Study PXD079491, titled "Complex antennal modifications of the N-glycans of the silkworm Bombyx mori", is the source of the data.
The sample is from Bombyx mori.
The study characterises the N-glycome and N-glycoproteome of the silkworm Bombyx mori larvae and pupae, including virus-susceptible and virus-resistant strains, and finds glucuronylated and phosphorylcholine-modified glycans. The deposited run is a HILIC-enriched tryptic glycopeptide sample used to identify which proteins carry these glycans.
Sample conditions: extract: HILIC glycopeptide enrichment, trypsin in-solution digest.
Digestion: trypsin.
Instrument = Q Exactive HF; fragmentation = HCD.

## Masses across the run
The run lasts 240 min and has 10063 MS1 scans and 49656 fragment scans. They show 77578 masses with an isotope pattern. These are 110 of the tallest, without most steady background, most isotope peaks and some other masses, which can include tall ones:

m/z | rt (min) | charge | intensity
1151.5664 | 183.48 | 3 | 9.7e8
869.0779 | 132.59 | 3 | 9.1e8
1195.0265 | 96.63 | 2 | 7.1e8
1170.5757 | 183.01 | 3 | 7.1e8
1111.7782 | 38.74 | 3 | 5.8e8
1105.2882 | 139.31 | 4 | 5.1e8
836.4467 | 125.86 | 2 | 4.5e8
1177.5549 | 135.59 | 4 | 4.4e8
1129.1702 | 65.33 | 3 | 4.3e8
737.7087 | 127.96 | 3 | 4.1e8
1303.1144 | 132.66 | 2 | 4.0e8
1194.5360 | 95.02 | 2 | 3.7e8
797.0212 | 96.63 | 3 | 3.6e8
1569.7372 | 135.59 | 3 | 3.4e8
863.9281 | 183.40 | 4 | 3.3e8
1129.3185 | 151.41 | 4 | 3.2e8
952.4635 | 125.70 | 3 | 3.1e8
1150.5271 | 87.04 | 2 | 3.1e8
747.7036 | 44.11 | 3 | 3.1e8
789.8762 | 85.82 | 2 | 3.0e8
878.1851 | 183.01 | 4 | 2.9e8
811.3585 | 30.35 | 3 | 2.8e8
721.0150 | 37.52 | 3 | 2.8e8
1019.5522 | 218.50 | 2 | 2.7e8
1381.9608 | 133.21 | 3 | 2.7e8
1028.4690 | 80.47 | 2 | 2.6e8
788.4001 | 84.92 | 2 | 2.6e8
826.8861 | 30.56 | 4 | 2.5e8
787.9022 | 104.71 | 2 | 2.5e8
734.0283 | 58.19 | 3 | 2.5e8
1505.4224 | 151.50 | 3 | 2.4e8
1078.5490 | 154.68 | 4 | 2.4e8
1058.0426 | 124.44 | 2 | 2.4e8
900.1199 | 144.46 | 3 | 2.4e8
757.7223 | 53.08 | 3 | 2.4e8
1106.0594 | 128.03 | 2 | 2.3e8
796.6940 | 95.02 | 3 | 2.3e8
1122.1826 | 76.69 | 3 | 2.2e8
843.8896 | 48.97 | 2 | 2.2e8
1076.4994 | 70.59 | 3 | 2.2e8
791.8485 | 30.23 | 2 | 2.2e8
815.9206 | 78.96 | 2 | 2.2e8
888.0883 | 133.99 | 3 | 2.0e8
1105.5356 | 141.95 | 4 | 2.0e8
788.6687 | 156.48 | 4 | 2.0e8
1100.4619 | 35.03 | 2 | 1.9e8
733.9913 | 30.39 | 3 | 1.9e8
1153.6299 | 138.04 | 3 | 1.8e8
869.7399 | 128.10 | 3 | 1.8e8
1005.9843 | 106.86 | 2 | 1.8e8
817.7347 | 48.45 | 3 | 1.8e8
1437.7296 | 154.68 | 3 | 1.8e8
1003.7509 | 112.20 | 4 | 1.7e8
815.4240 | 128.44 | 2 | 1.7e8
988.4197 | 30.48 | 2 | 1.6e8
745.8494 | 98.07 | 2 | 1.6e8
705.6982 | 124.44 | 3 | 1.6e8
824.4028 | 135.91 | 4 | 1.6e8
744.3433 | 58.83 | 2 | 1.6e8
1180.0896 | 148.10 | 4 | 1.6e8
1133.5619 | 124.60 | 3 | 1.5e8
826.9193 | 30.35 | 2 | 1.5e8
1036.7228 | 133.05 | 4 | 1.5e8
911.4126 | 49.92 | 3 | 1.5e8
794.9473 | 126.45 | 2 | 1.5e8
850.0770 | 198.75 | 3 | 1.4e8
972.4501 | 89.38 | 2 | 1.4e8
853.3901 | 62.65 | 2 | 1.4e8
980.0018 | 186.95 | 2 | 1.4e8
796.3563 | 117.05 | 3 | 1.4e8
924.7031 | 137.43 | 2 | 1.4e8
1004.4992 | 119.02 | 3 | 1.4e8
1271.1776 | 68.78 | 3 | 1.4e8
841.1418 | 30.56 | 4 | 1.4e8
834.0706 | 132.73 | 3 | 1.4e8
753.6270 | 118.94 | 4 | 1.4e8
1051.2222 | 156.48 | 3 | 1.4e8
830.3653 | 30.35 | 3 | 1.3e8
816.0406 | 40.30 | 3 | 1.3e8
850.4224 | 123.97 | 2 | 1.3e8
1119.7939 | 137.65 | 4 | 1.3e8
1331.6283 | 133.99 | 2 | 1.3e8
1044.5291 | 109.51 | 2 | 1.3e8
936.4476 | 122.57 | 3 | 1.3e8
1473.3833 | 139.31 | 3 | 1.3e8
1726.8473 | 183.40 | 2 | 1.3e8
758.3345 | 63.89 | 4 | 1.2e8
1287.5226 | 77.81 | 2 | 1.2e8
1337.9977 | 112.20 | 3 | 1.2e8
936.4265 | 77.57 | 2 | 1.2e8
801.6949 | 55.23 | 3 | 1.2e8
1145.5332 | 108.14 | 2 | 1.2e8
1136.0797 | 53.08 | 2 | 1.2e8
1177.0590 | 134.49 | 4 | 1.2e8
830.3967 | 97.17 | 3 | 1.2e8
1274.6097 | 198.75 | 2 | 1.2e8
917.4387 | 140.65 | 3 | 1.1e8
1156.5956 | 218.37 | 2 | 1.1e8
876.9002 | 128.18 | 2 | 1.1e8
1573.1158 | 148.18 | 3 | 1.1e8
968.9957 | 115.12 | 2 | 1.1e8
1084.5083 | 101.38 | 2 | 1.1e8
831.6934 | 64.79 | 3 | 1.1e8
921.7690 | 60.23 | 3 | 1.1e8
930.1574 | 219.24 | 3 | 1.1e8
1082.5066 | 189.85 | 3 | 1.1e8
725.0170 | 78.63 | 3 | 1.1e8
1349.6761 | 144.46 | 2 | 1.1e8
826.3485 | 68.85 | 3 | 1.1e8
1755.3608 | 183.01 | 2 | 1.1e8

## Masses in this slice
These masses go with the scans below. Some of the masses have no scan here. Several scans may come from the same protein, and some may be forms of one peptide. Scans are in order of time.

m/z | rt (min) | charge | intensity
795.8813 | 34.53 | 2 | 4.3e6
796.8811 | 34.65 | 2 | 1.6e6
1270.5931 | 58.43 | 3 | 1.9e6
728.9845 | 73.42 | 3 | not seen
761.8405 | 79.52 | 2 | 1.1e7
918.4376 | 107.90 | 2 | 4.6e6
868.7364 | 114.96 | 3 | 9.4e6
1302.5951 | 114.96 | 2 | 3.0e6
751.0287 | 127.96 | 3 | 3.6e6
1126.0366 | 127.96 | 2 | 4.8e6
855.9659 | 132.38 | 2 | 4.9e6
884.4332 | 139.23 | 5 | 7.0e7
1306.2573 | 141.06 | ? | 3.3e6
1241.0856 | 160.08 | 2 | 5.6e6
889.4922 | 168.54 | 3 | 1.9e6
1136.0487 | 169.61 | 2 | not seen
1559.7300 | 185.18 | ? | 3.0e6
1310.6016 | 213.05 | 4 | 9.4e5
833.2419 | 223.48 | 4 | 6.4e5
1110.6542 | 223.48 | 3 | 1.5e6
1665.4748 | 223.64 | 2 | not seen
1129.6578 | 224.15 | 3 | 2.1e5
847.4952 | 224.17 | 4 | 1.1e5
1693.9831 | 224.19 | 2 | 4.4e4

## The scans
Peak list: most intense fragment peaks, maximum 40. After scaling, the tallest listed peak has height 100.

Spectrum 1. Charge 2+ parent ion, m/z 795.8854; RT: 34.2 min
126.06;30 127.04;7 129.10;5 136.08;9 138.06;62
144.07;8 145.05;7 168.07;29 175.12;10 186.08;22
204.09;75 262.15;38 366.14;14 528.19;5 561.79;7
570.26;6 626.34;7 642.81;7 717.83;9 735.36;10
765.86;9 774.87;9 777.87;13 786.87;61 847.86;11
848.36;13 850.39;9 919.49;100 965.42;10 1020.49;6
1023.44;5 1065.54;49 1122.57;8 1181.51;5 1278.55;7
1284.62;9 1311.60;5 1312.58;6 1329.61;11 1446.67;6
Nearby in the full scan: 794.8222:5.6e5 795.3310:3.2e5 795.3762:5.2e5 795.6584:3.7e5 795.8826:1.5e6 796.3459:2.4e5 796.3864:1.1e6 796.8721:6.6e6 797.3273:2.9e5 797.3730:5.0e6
Peptide matches:
1) RRPTDDDSSALDSR - 99%
Protein: Agenet-like domain-containing protein (A0A8R2LVM1)
Peak identities: 786.87 precursor-H2O²⁺ | 262.15 y2 | 1329.61 b12 | 965.42 y9 | 735.36 y7 | 175.12 y1 | 850.39 y8 | 717.83 y13²⁺ | 1278.55 y12 | 626.34 b5 | 1312.58 b12-NH3 | 1311.60 b12-H2O

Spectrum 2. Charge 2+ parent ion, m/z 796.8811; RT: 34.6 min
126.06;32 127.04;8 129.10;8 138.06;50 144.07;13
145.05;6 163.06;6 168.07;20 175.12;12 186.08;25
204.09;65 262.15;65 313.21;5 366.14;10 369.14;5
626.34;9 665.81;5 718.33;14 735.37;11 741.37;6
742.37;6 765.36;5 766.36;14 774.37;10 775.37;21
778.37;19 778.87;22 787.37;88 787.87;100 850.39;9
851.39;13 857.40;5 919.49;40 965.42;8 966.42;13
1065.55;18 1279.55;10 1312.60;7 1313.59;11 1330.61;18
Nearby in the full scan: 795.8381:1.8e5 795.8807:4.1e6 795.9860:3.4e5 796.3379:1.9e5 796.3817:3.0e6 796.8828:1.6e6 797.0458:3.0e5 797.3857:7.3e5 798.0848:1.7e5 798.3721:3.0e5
Peptide matches:
1) RRPTDDDSSALDSR isolated at M+2 - 90%
Protein: Agenet-like domain-containing protein (A0A8R2LVM1)
Peak identities: 262.15 y2 | 966.42 y9 M+1 | 851.39 y8 M+1 | 175.12 y1 | 735.37 y7 | 850.39 y8 | 626.34 b5 | 965.42 y9 | 742.37 b6 M+1 | 741.37 b6 | 313.21 b2

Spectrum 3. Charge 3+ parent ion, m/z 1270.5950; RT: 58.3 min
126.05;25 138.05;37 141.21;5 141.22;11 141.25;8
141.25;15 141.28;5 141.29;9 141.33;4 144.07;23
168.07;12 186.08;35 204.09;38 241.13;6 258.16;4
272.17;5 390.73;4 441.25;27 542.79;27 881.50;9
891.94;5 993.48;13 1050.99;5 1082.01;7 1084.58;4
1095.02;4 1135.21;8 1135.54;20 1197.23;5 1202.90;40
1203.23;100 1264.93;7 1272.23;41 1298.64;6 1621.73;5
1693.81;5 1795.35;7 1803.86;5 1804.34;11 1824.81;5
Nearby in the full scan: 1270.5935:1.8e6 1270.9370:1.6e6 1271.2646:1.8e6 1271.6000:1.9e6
Peptide matches: no reliable match

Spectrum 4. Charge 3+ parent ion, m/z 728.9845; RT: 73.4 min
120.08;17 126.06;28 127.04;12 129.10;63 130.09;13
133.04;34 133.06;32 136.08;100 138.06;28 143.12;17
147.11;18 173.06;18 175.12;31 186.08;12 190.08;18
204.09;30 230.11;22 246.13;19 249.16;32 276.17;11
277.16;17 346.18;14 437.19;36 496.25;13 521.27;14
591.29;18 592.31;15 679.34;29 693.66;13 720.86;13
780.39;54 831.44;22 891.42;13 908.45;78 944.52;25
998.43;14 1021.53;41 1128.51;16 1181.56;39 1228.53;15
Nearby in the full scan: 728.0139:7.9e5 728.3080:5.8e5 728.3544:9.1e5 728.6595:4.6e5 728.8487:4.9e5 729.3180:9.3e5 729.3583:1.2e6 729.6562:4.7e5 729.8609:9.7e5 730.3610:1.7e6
Peptide matches:
1) YSNIEPSDHQHLDAEMQGN - 60%
Protein: Endoplasmic reticulum transmembrane protein (101735495, A0A8R2ANS9), if the peptide is right
Peak identities: 136.08 immonium Y | 133.06 y1 | 173.06 y2-NH3 | 190.08 y2 | 998.43 b17²⁺

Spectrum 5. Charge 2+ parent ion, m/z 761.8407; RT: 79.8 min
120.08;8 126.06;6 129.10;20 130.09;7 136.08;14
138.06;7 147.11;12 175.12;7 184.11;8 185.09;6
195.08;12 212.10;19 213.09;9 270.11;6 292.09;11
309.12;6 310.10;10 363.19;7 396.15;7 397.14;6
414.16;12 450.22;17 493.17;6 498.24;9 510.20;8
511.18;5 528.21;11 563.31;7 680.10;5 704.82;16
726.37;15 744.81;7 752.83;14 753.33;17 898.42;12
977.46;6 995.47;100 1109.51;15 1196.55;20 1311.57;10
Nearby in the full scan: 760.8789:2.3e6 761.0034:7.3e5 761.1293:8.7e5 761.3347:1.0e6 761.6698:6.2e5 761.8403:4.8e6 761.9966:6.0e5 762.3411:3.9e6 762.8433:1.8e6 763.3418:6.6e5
Peptide matches:
1) NPDSNPGDYLSSEK - 99%
Protein: Enolase (100037426, A1YQ87)
Peak identities: 995.47 y9 | 1196.55 y11 | 129.10 y1-H2O | 212.10 b2 | 450.22 y4 | 753.33 precursor-NH3²⁺ | 704.82 y13²⁺ | 726.37 y6 | 1109.51 y10 | 752.83 precursor-H2O²⁺ | 136.08 immonium Y | 195.08 b2-NH3 | 147.11 y1 | 898.42 y8 | 414.16 b4 | 528.21 b5 | 1311.57 y12 | 310.10 b3-NH3 | 213.09 int. PD | 498.24 y9²⁺ | 510.20 b5-H2O | 184.11 a2 | 563.31 y5 | 396.15 b4-H2O | 363.19 y3 | 130.09 y1-NH3 | 977.46 y9-H2O | 270.11 int. PGD | 309.12 b3-H2O | 185.09 int. PD-CO | 397.14 b4-NH3 | 511.18 b5-NH3

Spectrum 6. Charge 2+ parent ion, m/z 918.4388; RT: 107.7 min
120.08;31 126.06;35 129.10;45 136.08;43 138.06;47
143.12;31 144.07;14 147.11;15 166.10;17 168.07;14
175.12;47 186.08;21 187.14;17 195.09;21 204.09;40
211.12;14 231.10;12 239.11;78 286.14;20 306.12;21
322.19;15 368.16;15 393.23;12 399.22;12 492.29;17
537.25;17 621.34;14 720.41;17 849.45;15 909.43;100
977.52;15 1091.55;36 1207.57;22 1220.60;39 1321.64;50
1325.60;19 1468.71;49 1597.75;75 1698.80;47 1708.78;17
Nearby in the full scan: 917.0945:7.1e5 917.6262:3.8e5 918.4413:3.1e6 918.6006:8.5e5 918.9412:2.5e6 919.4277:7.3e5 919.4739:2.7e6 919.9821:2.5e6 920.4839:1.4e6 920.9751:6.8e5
Peptide matches:
1) HTEFTENQEVEVFAR - 99%
Protein: Agenet-like domain-containing protein (A0A8R2LVM1)
Peak identities: 909.43 precursor-H2O²⁺ | 239.11 b2 | 1597.75 y13 | 1321.64 y11 | 1468.71 y12 | 1698.80 y14 | 175.12 y1 | 1220.60 y10 | 1091.55 y9 | 120.08 immonium F | 720.41 y6 | 492.29 y4 | 368.16 b3 | 977.52 y8 | 849.45 y7 | 621.34 y5 | 211.12 a2 | 231.10 int. TE | 393.23 y3

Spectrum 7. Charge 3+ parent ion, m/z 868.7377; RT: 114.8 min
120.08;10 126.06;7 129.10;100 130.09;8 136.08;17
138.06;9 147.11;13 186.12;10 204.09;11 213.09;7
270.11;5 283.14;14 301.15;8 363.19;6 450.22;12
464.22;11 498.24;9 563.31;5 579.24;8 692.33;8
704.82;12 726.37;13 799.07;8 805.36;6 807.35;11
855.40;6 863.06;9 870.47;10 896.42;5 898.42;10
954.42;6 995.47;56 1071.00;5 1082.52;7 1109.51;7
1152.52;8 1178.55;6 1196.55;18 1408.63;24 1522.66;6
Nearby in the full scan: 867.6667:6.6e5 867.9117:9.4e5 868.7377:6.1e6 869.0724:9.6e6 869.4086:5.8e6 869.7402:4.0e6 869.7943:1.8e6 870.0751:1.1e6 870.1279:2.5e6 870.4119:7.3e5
Against scan 5, the neutral mass is about 1081.52 Da heavier. Shared peaks include that scan's y3, y4, y5, y6, y8, y9, y9²⁺ and y10.
Peptide matches:
1) DGKYDLDFKNPDSNPGDYLSSEK - 99%
Protein: Enolase (100037426, A1YQ87)
Peak identities: 129.10 y1-H2O | 995.47 y9 | 1196.55 b10 | 136.08 immonium Y | 283.14 b3-H2O | 147.11 y1 | 726.37 y6 | 450.22 y4 | 704.82 b12²⁺ | 464.22 b4 | 807.35 b7 | 120.08 immonium F | 898.42 y8 | 186.12 int. GK | 498.24 y9²⁺ | 863.06 precursor-NH3³⁺ | 579.24 b5 | 130.09 y1-NH3 | 1152.52 y20²⁺ | 301.15 b3 | 692.33 b6 | 1109.51 y10 | 213.09 int. PD | 1082.52 b9 | 1178.55 b10-H2O | 1522.66 y14 | 954.42 b8 | 363.19 y3 | 805.36 b14²⁺ | 563.31 y5 | 270.11 int. PGD | 1071.00 y19²⁺

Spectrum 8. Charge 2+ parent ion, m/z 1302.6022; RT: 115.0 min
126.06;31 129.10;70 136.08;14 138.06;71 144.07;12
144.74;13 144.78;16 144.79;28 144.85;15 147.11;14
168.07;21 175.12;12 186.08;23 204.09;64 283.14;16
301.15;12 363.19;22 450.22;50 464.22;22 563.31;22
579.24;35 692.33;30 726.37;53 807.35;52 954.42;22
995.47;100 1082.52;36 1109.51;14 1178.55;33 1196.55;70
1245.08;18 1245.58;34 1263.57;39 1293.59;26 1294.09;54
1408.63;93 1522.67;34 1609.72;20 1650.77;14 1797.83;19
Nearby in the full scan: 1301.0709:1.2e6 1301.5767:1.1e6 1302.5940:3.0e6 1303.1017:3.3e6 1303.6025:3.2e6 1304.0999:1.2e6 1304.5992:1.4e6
Same neutral mass as scan 7, at another charge and at about the same time. Shared peaks include scan 7's y1, y3, y4, y5, y6, y9, y10 and y14.
Peptide matches:
1) DGKYDLDFKNPDSNPGDYLSSEK - 90%
2) DGKYDLDFKNPSDNPGDYLSSEK - 5%
The order of two neighbouring residues is in doubt.
Protein: Enolase (100037426, A1YQ87)
Peak identities, assuming the first: 995.47 y9 | 129.10 y1-H2O | 1196.55 b10 | 1294.09 precursor-NH3²⁺ | 726.37 y6 | 807.35 b7 | 450.22 y4 | 1082.52 b9 | 579.24 b5 | 1522.67 y14 | 1245.58 y22²⁺ M+1 | 1178.55 b10-H2O | 692.33 b6 | 563.31 y5 | 464.22 b4 | 363.19 y3 | 954.42 b8 | 1609.72 b14 | 1797.83 y16 | 1245.08 y22²⁺ | 283.14 b3-H2O | 1109.51 y10 | 147.11 y1 | 1650.77 y15 | 136.08 immonium Y | 301.15 b3

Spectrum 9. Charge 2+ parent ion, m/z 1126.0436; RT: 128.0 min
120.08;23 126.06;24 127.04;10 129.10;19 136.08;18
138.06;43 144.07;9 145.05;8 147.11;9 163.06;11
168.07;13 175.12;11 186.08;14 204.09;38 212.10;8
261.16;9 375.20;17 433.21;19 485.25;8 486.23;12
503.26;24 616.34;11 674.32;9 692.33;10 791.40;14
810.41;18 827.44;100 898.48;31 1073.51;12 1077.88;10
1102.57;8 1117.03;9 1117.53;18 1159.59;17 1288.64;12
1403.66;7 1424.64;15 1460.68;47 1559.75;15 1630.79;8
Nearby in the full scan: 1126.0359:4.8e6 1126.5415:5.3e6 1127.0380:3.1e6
Peptide matches:
1) FGLDSTAVGDEGGFAPNIQNNK - 99%
Protein: Enolase (100037426, A1YQ87)
Peak identities: 827.44 y7 | 1460.68 y14 | 898.48 y8 | 503.26 y4 | 120.08 immonium F | 129.10 y1-H2O | 433.21 b4 | 1117.53 precursor-NH3²⁺ | 810.41 y7-NH3 | 1159.59 y11 | 375.20 y3 | 1559.75 y15 | 1424.64 b15 | 791.40 b8 | 486.23 y4-NH3 | 1288.64 y12 | 616.34 y5 | 692.33 b7 | 261.16 y2 | 1117.03 precursor-H2O²⁺ | 147.11 y1 | 674.32 b7-H2O | 1102.57 y10 | 212.10 int. PN | 485.25 y4-H2O | 1630.79 y16 | 1403.66 y13

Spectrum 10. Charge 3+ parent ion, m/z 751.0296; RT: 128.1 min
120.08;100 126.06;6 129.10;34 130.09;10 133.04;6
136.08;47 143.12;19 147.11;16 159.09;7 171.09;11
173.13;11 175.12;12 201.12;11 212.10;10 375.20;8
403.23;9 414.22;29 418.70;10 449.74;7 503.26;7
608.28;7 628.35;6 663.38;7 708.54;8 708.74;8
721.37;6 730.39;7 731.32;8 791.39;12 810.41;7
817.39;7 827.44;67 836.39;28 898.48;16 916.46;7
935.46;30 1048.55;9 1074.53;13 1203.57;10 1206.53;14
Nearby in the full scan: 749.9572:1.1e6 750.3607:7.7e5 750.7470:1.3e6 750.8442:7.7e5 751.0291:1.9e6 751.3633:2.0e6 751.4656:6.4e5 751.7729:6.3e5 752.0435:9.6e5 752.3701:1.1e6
The same neutral mass as scan 9, at another charge and at about the same time. The peaks in common include scan 9's b8, y1, y3, y4, y7 and y8.
Peptide matches:
1) FGLDSTAVGDEGGFAPNIQNNK - 90%
Protein: Enolase (100037426, A1YQ87)
Peak identities: 120.08 immonium F | 827.44 y7 | 129.10 y1-H2O | 414.22 y7²⁺ | 147.11 y1 | 898.48 y8 | 1206.53 b13 | 791.39 b8 | 130.09 y1-NH3 | 212.10 int. PN | 375.20 y3 | 503.26 y4 | 810.41 y7-NH3 | 449.74 y8²⁺ | 730.39 y6

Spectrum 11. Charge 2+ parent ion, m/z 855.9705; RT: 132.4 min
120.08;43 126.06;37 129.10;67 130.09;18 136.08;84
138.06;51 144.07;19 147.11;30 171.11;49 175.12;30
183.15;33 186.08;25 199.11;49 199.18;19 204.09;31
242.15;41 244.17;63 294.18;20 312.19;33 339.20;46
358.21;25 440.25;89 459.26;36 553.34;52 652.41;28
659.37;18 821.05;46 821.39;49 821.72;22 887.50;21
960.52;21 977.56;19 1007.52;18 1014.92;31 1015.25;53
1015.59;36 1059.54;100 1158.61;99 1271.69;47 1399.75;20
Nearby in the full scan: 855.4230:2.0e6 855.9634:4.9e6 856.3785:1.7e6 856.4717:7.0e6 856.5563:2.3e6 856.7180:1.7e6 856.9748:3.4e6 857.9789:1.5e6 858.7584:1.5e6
Peptide matches:
1) TPIQIVGDDLTVTNPK - 99%
Protein: Enolase (100037426, A1YQ87)
Peak identities: 1059.54 y10 | 1158.61 y11 | 440.25 b4 | 129.10 y1-H2O | 244.17 y2 | 553.34 b5 | 199.11 b2 | 171.11 a2 | 1271.69 y12 | 339.20 int. PIQ | 242.15 int. IQ | 459.26 y4 | 312.19 b3 | 147.11 y1 | 652.41 b6 | 358.21 y3 | 1399.75 y13 | 294.18 b3-H2O | 130.09 y1-NH3 | 659.37 y6

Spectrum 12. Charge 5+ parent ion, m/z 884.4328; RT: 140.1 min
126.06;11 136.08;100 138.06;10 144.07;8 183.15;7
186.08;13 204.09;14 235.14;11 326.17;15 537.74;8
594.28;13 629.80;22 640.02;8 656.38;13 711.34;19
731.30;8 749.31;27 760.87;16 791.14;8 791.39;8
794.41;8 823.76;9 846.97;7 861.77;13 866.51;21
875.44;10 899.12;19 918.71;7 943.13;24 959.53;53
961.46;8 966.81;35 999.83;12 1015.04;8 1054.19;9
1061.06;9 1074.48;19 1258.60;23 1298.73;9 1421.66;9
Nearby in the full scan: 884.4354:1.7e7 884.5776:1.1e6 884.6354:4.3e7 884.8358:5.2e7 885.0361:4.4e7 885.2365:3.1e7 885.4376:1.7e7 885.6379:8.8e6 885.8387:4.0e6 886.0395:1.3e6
Peptide matches: none found

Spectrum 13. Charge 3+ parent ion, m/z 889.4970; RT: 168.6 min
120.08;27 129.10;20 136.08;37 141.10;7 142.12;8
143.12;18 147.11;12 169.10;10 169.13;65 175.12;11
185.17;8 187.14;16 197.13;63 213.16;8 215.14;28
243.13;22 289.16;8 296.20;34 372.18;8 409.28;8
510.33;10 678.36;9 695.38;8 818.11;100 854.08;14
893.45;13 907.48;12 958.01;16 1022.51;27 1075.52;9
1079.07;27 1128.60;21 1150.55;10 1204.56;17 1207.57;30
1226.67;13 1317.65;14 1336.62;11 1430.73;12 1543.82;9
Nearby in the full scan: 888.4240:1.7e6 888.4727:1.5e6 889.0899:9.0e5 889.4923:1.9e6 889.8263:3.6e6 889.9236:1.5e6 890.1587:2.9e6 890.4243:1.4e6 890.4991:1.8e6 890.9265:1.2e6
Peptide matches:
1) LTPVVLETGNVLLIENHEYGQSLK - 99%
Protein: Uncharacterized protein (A0A8R2DMM1)
Peak identities: 818.11 y22³⁺ | 197.13 b2-H2O | 136.08 immonium Y | 296.20 int. PVV | 215.14 b2 | 1079.07 y19²⁺ | 243.13 int. LE | 1128.60 y20²⁺ | 129.10 y1-H2O | 1204.56 y10 | 958.01 y17²⁺ | 187.14 a2 | 1317.65 y11 | 1226.67 y22²⁺ | 147.11 y1 | 907.48 y16²⁺ | 1430.73 y12 | 510.33 b5 | 1543.82 y13 | 1075.52 y9 | 409.28 int. PVVL | 695.38 y6 | 185.17 int. VL-CO | 213.16 int. VL

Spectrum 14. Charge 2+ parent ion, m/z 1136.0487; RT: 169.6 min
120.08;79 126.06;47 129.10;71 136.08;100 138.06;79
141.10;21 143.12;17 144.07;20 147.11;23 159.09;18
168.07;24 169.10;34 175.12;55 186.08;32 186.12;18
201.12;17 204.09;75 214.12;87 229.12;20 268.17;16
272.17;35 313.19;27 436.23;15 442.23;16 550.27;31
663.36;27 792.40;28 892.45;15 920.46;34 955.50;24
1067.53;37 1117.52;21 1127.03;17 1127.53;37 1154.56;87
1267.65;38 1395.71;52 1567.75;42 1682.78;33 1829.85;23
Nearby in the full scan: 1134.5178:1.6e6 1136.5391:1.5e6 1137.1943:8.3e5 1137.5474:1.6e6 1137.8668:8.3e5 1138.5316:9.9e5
Peptide matches:
1) VNVEFDGDQLSFQELNNFR - 99%
Protein: Scavenger receptor class B member 1 (SCRB8, A0A144IJT2)
Peak identities: 214.12 b2 | 1154.56 y9 | 120.08 immonium F | 175.12 y1 | 1395.71 y11 | 1567.75 y13 | 1267.65 y10 | 1127.53 precursor-NH3²⁺ | 1067.53 y8 | 920.46 y7 | 1682.78 y14 | 550.27 y4 | 792.40 y6 | 313.19 b3 | 663.36 y5 | 1829.85 y15 | 1117.52 b10 | 229.12 int. VE | 186.12 a2 | 201.12 int. LS | 1127.03 precursor-H2O²⁺ | 442.23 b4 | 436.23 y3

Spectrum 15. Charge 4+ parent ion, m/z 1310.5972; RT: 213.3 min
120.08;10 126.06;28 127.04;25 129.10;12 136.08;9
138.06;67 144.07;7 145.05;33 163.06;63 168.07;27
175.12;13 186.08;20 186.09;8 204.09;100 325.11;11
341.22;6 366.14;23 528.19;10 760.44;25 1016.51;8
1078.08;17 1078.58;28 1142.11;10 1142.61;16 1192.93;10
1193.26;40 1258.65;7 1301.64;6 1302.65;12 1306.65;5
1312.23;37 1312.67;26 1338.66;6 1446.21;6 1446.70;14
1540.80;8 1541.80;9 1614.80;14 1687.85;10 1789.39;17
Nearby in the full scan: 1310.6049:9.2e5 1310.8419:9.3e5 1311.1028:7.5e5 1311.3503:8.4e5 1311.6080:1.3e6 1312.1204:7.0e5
Peptide matches: no confident match

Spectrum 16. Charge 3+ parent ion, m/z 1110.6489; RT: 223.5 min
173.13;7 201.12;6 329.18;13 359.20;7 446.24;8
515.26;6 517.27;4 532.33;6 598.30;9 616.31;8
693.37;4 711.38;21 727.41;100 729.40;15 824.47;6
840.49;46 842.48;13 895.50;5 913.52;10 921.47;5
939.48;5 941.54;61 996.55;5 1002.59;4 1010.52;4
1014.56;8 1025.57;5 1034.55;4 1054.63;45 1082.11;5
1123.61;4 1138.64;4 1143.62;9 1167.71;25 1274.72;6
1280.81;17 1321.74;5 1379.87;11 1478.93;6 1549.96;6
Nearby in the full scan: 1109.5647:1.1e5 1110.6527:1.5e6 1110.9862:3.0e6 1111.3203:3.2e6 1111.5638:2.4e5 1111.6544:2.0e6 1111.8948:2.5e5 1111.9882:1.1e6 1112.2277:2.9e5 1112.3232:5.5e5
Peptide matches:
1) SLQWTIIATFLYTEIAVVLLLTLPIASPSR - 99%
Protein: Endoplasmic reticulum transmembrane protein (101735495, A0A8R2ANS9)
Peak identities: 727.41 y7 | 941.54 y9 | 840.49 y8 | 1054.63 y10 | 1167.71 y11 | 711.38 b6-H2O | 1280.81 y12 | 729.40 b6 | 842.48 b7 | 329.18 b3 | 1379.87 y13 | 913.52 b8 | 598.30 b5-H2O | 1143.62 b10-H2O | 446.24 y4 | 616.31 b5 | 1014.56 b9 | 359.20 y3 | 173.13 a2 | 1549.96 y15 | 201.12 b2 | 1274.72 b11 | 515.26 b4 | 824.47 b7-H2O | 1478.93 y14 | 996.55 b9-H2O | 895.50 b8-H2O | 517.27 y5

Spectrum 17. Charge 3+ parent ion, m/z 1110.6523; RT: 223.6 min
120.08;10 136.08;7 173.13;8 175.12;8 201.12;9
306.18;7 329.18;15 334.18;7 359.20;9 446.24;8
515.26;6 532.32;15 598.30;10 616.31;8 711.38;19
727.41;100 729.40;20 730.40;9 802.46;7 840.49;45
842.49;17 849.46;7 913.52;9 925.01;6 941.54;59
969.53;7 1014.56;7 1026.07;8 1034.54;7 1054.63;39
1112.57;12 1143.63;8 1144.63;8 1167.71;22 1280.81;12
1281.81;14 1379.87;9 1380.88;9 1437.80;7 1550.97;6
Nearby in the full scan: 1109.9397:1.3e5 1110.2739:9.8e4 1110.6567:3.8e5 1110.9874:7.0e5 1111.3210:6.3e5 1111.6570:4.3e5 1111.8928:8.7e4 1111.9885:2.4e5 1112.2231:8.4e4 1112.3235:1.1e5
Same precursor as scan 16 and at about the same time. Shared peaks include scan 16's y3, y4, y7, y8, y9, y10, y11 and y13.
Peptide matches:
1) SLQWTIIATFLYTEIAVVLLLTLPIASPSR - 99%
Protein: Endoplasmic reticulum transmembrane protein (101735495, A0A8R2ANS9)
Peak identities: 727.41 y7 | 941.54 y9 | 840.49 y8 | 1054.63 y10 | 1167.71 y11 | 711.38 b6-H2O | 842.49 b7 | 329.18 b3 | 120.08 immonium F | 598.30 b5-H2O | 201.12 b2 | 913.52 b8 | 1380.88 y13 M+1 | 1379.87 y13 | 359.20 y3 | 446.24 y4 | 1144.63 b10-H2O M+1 | 1143.63 b10-H2O | 173.13 a2 | 616.31 b5 | 175.12 y1 | 136.08 immonium Y | 1014.56 b9 | 515.26 b4

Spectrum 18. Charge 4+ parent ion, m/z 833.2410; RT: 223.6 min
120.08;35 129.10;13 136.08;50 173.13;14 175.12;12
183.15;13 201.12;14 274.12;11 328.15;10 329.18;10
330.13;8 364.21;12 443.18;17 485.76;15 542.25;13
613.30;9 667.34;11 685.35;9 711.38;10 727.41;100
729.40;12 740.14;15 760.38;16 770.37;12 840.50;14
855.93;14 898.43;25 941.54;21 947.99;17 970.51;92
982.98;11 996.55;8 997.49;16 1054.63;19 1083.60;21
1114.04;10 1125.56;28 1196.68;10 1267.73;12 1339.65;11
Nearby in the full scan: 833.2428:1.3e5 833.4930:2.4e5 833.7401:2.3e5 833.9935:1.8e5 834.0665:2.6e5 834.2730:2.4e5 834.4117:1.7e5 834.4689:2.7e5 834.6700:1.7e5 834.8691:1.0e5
The same neutral mass as scan 17, in a different charge state and at about the same time. Recurring here: that scan's b2, b3, y1, y7, y8, y9 and y10.
Peptide matches:
1) SLQWTIIATFLYTEIAVVLLLTLPIASPSR - 90%
Protein: Endoplasmic reticulum transmembrane protein (101735495, A0A8R2ANS9)
Peak identities: 727.41 y7 | 136.08 immonium Y | 120.08 immonium F | 941.54 y9 | 1054.63 y10 | 201.12 b2 | 173.13 a2 | 840.50 y8 | 364.21 y7²⁺ | 729.40 b6 | 175.12 y1 | 711.38 b6-H2O | 329.18 b3 | 996.55 b9-H2O

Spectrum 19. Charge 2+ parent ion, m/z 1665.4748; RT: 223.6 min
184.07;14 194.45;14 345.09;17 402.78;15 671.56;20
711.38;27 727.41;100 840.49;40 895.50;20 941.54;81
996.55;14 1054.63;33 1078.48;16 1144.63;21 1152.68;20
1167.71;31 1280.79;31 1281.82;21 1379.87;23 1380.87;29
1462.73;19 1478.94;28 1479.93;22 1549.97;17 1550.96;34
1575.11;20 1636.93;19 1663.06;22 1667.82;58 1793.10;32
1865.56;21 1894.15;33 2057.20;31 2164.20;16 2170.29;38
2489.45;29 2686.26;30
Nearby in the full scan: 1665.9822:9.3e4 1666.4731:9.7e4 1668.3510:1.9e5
Same neutral mass as scan 17, in a different charge state and at about the same time. The peaks in common include that scan's y7, y8, y9, y10, y11 and y13.
Peptide matches:
1) SLQWTIIATFLYTEIAVVLLLTLPIASPSR - 90%
Protein: Endoplasmic reticulum transmembrane protein (101735495, A0A8R2ANS9)
Peak identities: 727.41 y7 | 941.54 y9 | 840.49 y8 | 1054.63 y10 | 1167.71 y11 | 1280.79 y12 | 1380.87 y13 M+1 | 1478.94 y14 | 711.38 b6-H2O | 1379.87 y13 | 1663.06 y16 | 895.50 b8-H2O | 1549.97 y15 | 996.55 b9-H2O

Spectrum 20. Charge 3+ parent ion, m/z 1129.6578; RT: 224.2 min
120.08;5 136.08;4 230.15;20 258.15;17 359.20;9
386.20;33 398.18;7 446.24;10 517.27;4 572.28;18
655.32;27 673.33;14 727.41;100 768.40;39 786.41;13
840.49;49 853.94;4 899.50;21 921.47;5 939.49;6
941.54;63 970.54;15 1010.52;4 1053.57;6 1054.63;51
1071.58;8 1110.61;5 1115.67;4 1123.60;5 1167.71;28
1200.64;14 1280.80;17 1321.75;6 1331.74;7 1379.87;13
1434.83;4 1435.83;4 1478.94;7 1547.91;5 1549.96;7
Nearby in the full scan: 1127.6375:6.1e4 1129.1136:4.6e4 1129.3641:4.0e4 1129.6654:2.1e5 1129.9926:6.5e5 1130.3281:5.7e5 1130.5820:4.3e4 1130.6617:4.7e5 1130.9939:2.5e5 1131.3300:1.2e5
Compared with scan 17, the neutral mass is about 57.02 Da heavier. The peaks in common include that scan's y3, y4, y7, y8, y9, y10, y11 and y13. Shifted by that mass: scan 17's b2 to 258.15, b3 to 386.20, b4 to 572.28, b5 to 673.33, b7 to 899.50.
Peptide matches:
1) [+57.0215]-SLQWTIIATFLYTEIAVVLLLTLPIASPSR - 70%
Protein: Endoplasmic reticulum transmembrane protein (101735495, A0A8R2ANS9), if the peptide is right
Peak identities: 727.41 y7 | 941.54 y9 | 1054.63 y10 | 840.49 y8 | 768.40 b6-H2O | 386.20 b3 | 1167.71 y11 | 655.32 b5-H2O | 899.50 b7 | 230.15 a2 | 572.28 b4 | 1280.80 y12 | 258.15 b2 | 970.54 b8 | 673.33 b5 | 1200.64 b10-H2O | 1379.87 y13 | 786.41 b6 | 446.24 y4 | 359.20 y3 | 1071.58 b9 | 1478.94 y14 | 1549.96 y15 | 1331.74 b11 | 1053.57 b9-H2O | 120.08 immonium F | 517.27 y5 | 136.08 immonium Y

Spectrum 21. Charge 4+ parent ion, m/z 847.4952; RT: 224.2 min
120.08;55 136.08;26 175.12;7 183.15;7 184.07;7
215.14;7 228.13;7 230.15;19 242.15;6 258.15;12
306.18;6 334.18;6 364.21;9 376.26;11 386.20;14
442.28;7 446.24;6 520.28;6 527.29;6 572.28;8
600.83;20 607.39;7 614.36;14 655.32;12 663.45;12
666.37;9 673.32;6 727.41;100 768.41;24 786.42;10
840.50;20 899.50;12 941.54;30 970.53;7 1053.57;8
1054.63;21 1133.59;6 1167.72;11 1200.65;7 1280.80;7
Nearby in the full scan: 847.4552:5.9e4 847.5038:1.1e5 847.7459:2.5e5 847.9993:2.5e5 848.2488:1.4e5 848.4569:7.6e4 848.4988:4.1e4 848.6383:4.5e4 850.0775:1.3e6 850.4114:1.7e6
Relative to scan 17, the neutral mass is about 57.02 Da heavier. Shared peaks include that scan's y1, y4, y7, y8, y9, y10 and y11. Moved by the same mass: that scan's b2 to 258.15, b3 to 386.20, b4 to 572.28, b7 to 899.50, b8 to 970.53.
Peptide matches:
1) [+57.0215]-SLQWTIIATFLYTEIAVVLLLTLPIASPSR - 70%
Protein: Endoplasmic reticulum transmembrane protein (101735495, A0A8R2ANS9), if the peptide is right
Peak identities: 727.41 y7 | 120.08 immonium F | 941.54 y9 | 136.08 immonium Y | 768.41 b6-H2O | 1054.63 y10 | 840.50 y8 | 230.15 a2 | 386.20 b3 | 258.15 b2 | 899.50 b7 | 655.32 b5-H2O | 1167.72 y11 | 786.42 b6 | 364.21 y7²⁺ | 1053.57 b9-H2O | 572.28 b4 | 1200.65 b10-H2O | 970.53 b8 | 175.12 y1 | 215.14 int. TI | 1280.80 y12 | 446.24 y4 | 242.15 int. LQ

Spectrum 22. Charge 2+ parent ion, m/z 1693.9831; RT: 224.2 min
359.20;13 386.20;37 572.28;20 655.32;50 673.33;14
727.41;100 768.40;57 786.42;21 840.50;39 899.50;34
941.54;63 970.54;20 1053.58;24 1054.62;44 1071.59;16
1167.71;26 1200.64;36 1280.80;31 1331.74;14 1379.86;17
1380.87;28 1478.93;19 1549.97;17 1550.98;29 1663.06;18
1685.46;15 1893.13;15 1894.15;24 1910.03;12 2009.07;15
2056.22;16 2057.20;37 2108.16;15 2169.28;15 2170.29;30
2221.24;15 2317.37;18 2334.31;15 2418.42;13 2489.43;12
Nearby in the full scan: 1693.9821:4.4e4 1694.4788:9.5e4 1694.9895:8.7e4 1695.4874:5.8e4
Relative to scan 17, the neutral mass is about 57.02 Da heavier. Shared peaks include that scan's y3, y7, y8, y9, y10, y11 and y13. Shifted by that mass: scan 17's b3 to 386.20, b4 to 572.28, b5 to 673.33, b7 to 899.50, b8 to 970.54.
Peptide matches:
1) [+57.0215]-SLQWTIIATFLYTEIAVVLLLTLPIASPSR - 75%
Protein: Endoplasmic reticulum transmembrane protein (101735495, A0A8R2ANS9), if the peptide is right
Peak identities: 727.41 y7 | 941.54 y9 | 768.40 b6-H2O | 655.32 b5-H2O | 1054.62 y10 | 840.50 y8 | 386.20 b3 | 1200.64 b10-H2O | 899.50 b7 | 1280.80 y12 | 2170.29 y20 M+1 | 1550.98 y15 M+1 | 1380.87 y13 M+1 | 1167.71 y11 | 1053.58 b9-H2O | 786.42 b6 | 970.54 b8 | 572.28 b4 | 1478.93 y14 | 1663.06 y16 | 1379.86 y13 | 1549.97 y15 | 1071.59 b9 | 2056.22 y19 | 1685.46 precursor-NH3²⁺ | 2169.28 y20 | 1893.13 y18 | 673.33 b5 | 1331.74 b11 | 359.20 y3

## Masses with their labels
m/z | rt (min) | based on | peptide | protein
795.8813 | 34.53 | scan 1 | RRPTDDDSSALDSR | Agenet-like domain-containing protein (A0A8R2LVM1)
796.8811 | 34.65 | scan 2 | RRPTDDDSSALDSR isolated at M+2 | Agenet-like domain-containing protein (A0A8R2LVM1)
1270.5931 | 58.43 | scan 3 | unknown | -
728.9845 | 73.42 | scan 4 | YSNIEPSDHQHLDAEMQGN (uncertain) | Endoplasmic reticulum transmembrane protein (A0A8R2ANS9), if the peptide is right
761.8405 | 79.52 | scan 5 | NPDSNPGDYLSSEK | Enolase (A1YQ87)
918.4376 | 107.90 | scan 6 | HTEFTENQEVEVFAR | Agenet-like domain-containing protein (A0A8R2LVM1)
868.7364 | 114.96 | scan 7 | DGKYDLDFKNPDSNPGDYLSSEK | Enolase (A1YQ87)
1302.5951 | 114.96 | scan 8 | DGKYDLDFKNPDSNPGDYLSSEK | Enolase (A1YQ87)
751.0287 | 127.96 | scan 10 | FGLDSTAVGDEGGFAPNIQNNK | Enolase (A1YQ87)
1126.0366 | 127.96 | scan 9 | FGLDSTAVGDEGGFAPNIQNNK | Enolase (A1YQ87)
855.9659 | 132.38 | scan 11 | TPIQIVGDDLTVTNPK | Enolase (A1YQ87)
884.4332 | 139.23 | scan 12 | unknown | -
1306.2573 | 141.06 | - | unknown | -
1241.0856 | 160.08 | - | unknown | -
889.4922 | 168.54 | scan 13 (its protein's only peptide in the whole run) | LTPVVLETGNVLLIENHEYGQSLK | Uncharacterized protein (A0A8R2DMM1) (rests on one peptide)
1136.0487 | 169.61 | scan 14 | VNVEFDGDQLSFQELNNFR | SCRB8
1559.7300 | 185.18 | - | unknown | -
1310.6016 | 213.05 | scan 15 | unknown | -
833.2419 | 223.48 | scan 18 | SLQWTIIATFLYTEIAVVLLLTLPIASPSR | Endoplasmic reticulum transmembrane protein (A0A8R2ANS9)
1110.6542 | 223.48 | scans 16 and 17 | SLQWTIIATFLYTEIAVVLLLTLPIASPSR | Endoplasmic reticulum transmembrane protein (A0A8R2ANS9)
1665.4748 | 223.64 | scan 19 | SLQWTIIATFLYTEIAVVLLLTLPIASPSR | Endoplasmic reticulum transmembrane protein (A0A8R2ANS9)
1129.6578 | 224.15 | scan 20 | [+57.0215]-SLQWTIIATFLYTEIAVVLLLTLPIASPSR (uncertain) | Endoplasmic reticulum transmembrane protein (A0A8R2ANS9), if the peptide is right
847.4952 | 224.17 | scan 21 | [+57.0215]-SLQWTIIATFLYTEIAVVLLLTLPIASPSR (uncertain) | Endoplasmic reticulum transmembrane protein (A0A8R2ANS9), if the peptide is right
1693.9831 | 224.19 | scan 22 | [+57.0215]-SLQWTIIATFLYTEIAVVLLLTLPIASPSR (uncertain) | Endoplasmic reticulum transmembrane protein (A0A8R2ANS9), if the peptide is right

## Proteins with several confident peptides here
- Scans 1, 2 and 6: 2 peptides of Agenet-like domain-containing protein (A0A8R2LVM1). These scans cover residues 57-71 and 474-487 of its 547 residues.
- Scans 5, 7, 8, 9, 10 and 11: 4 peptides of Enolase (100037426, A1YQ87). These scans cover residues 200-221, 254-276 and 312-327 of its 433 residues.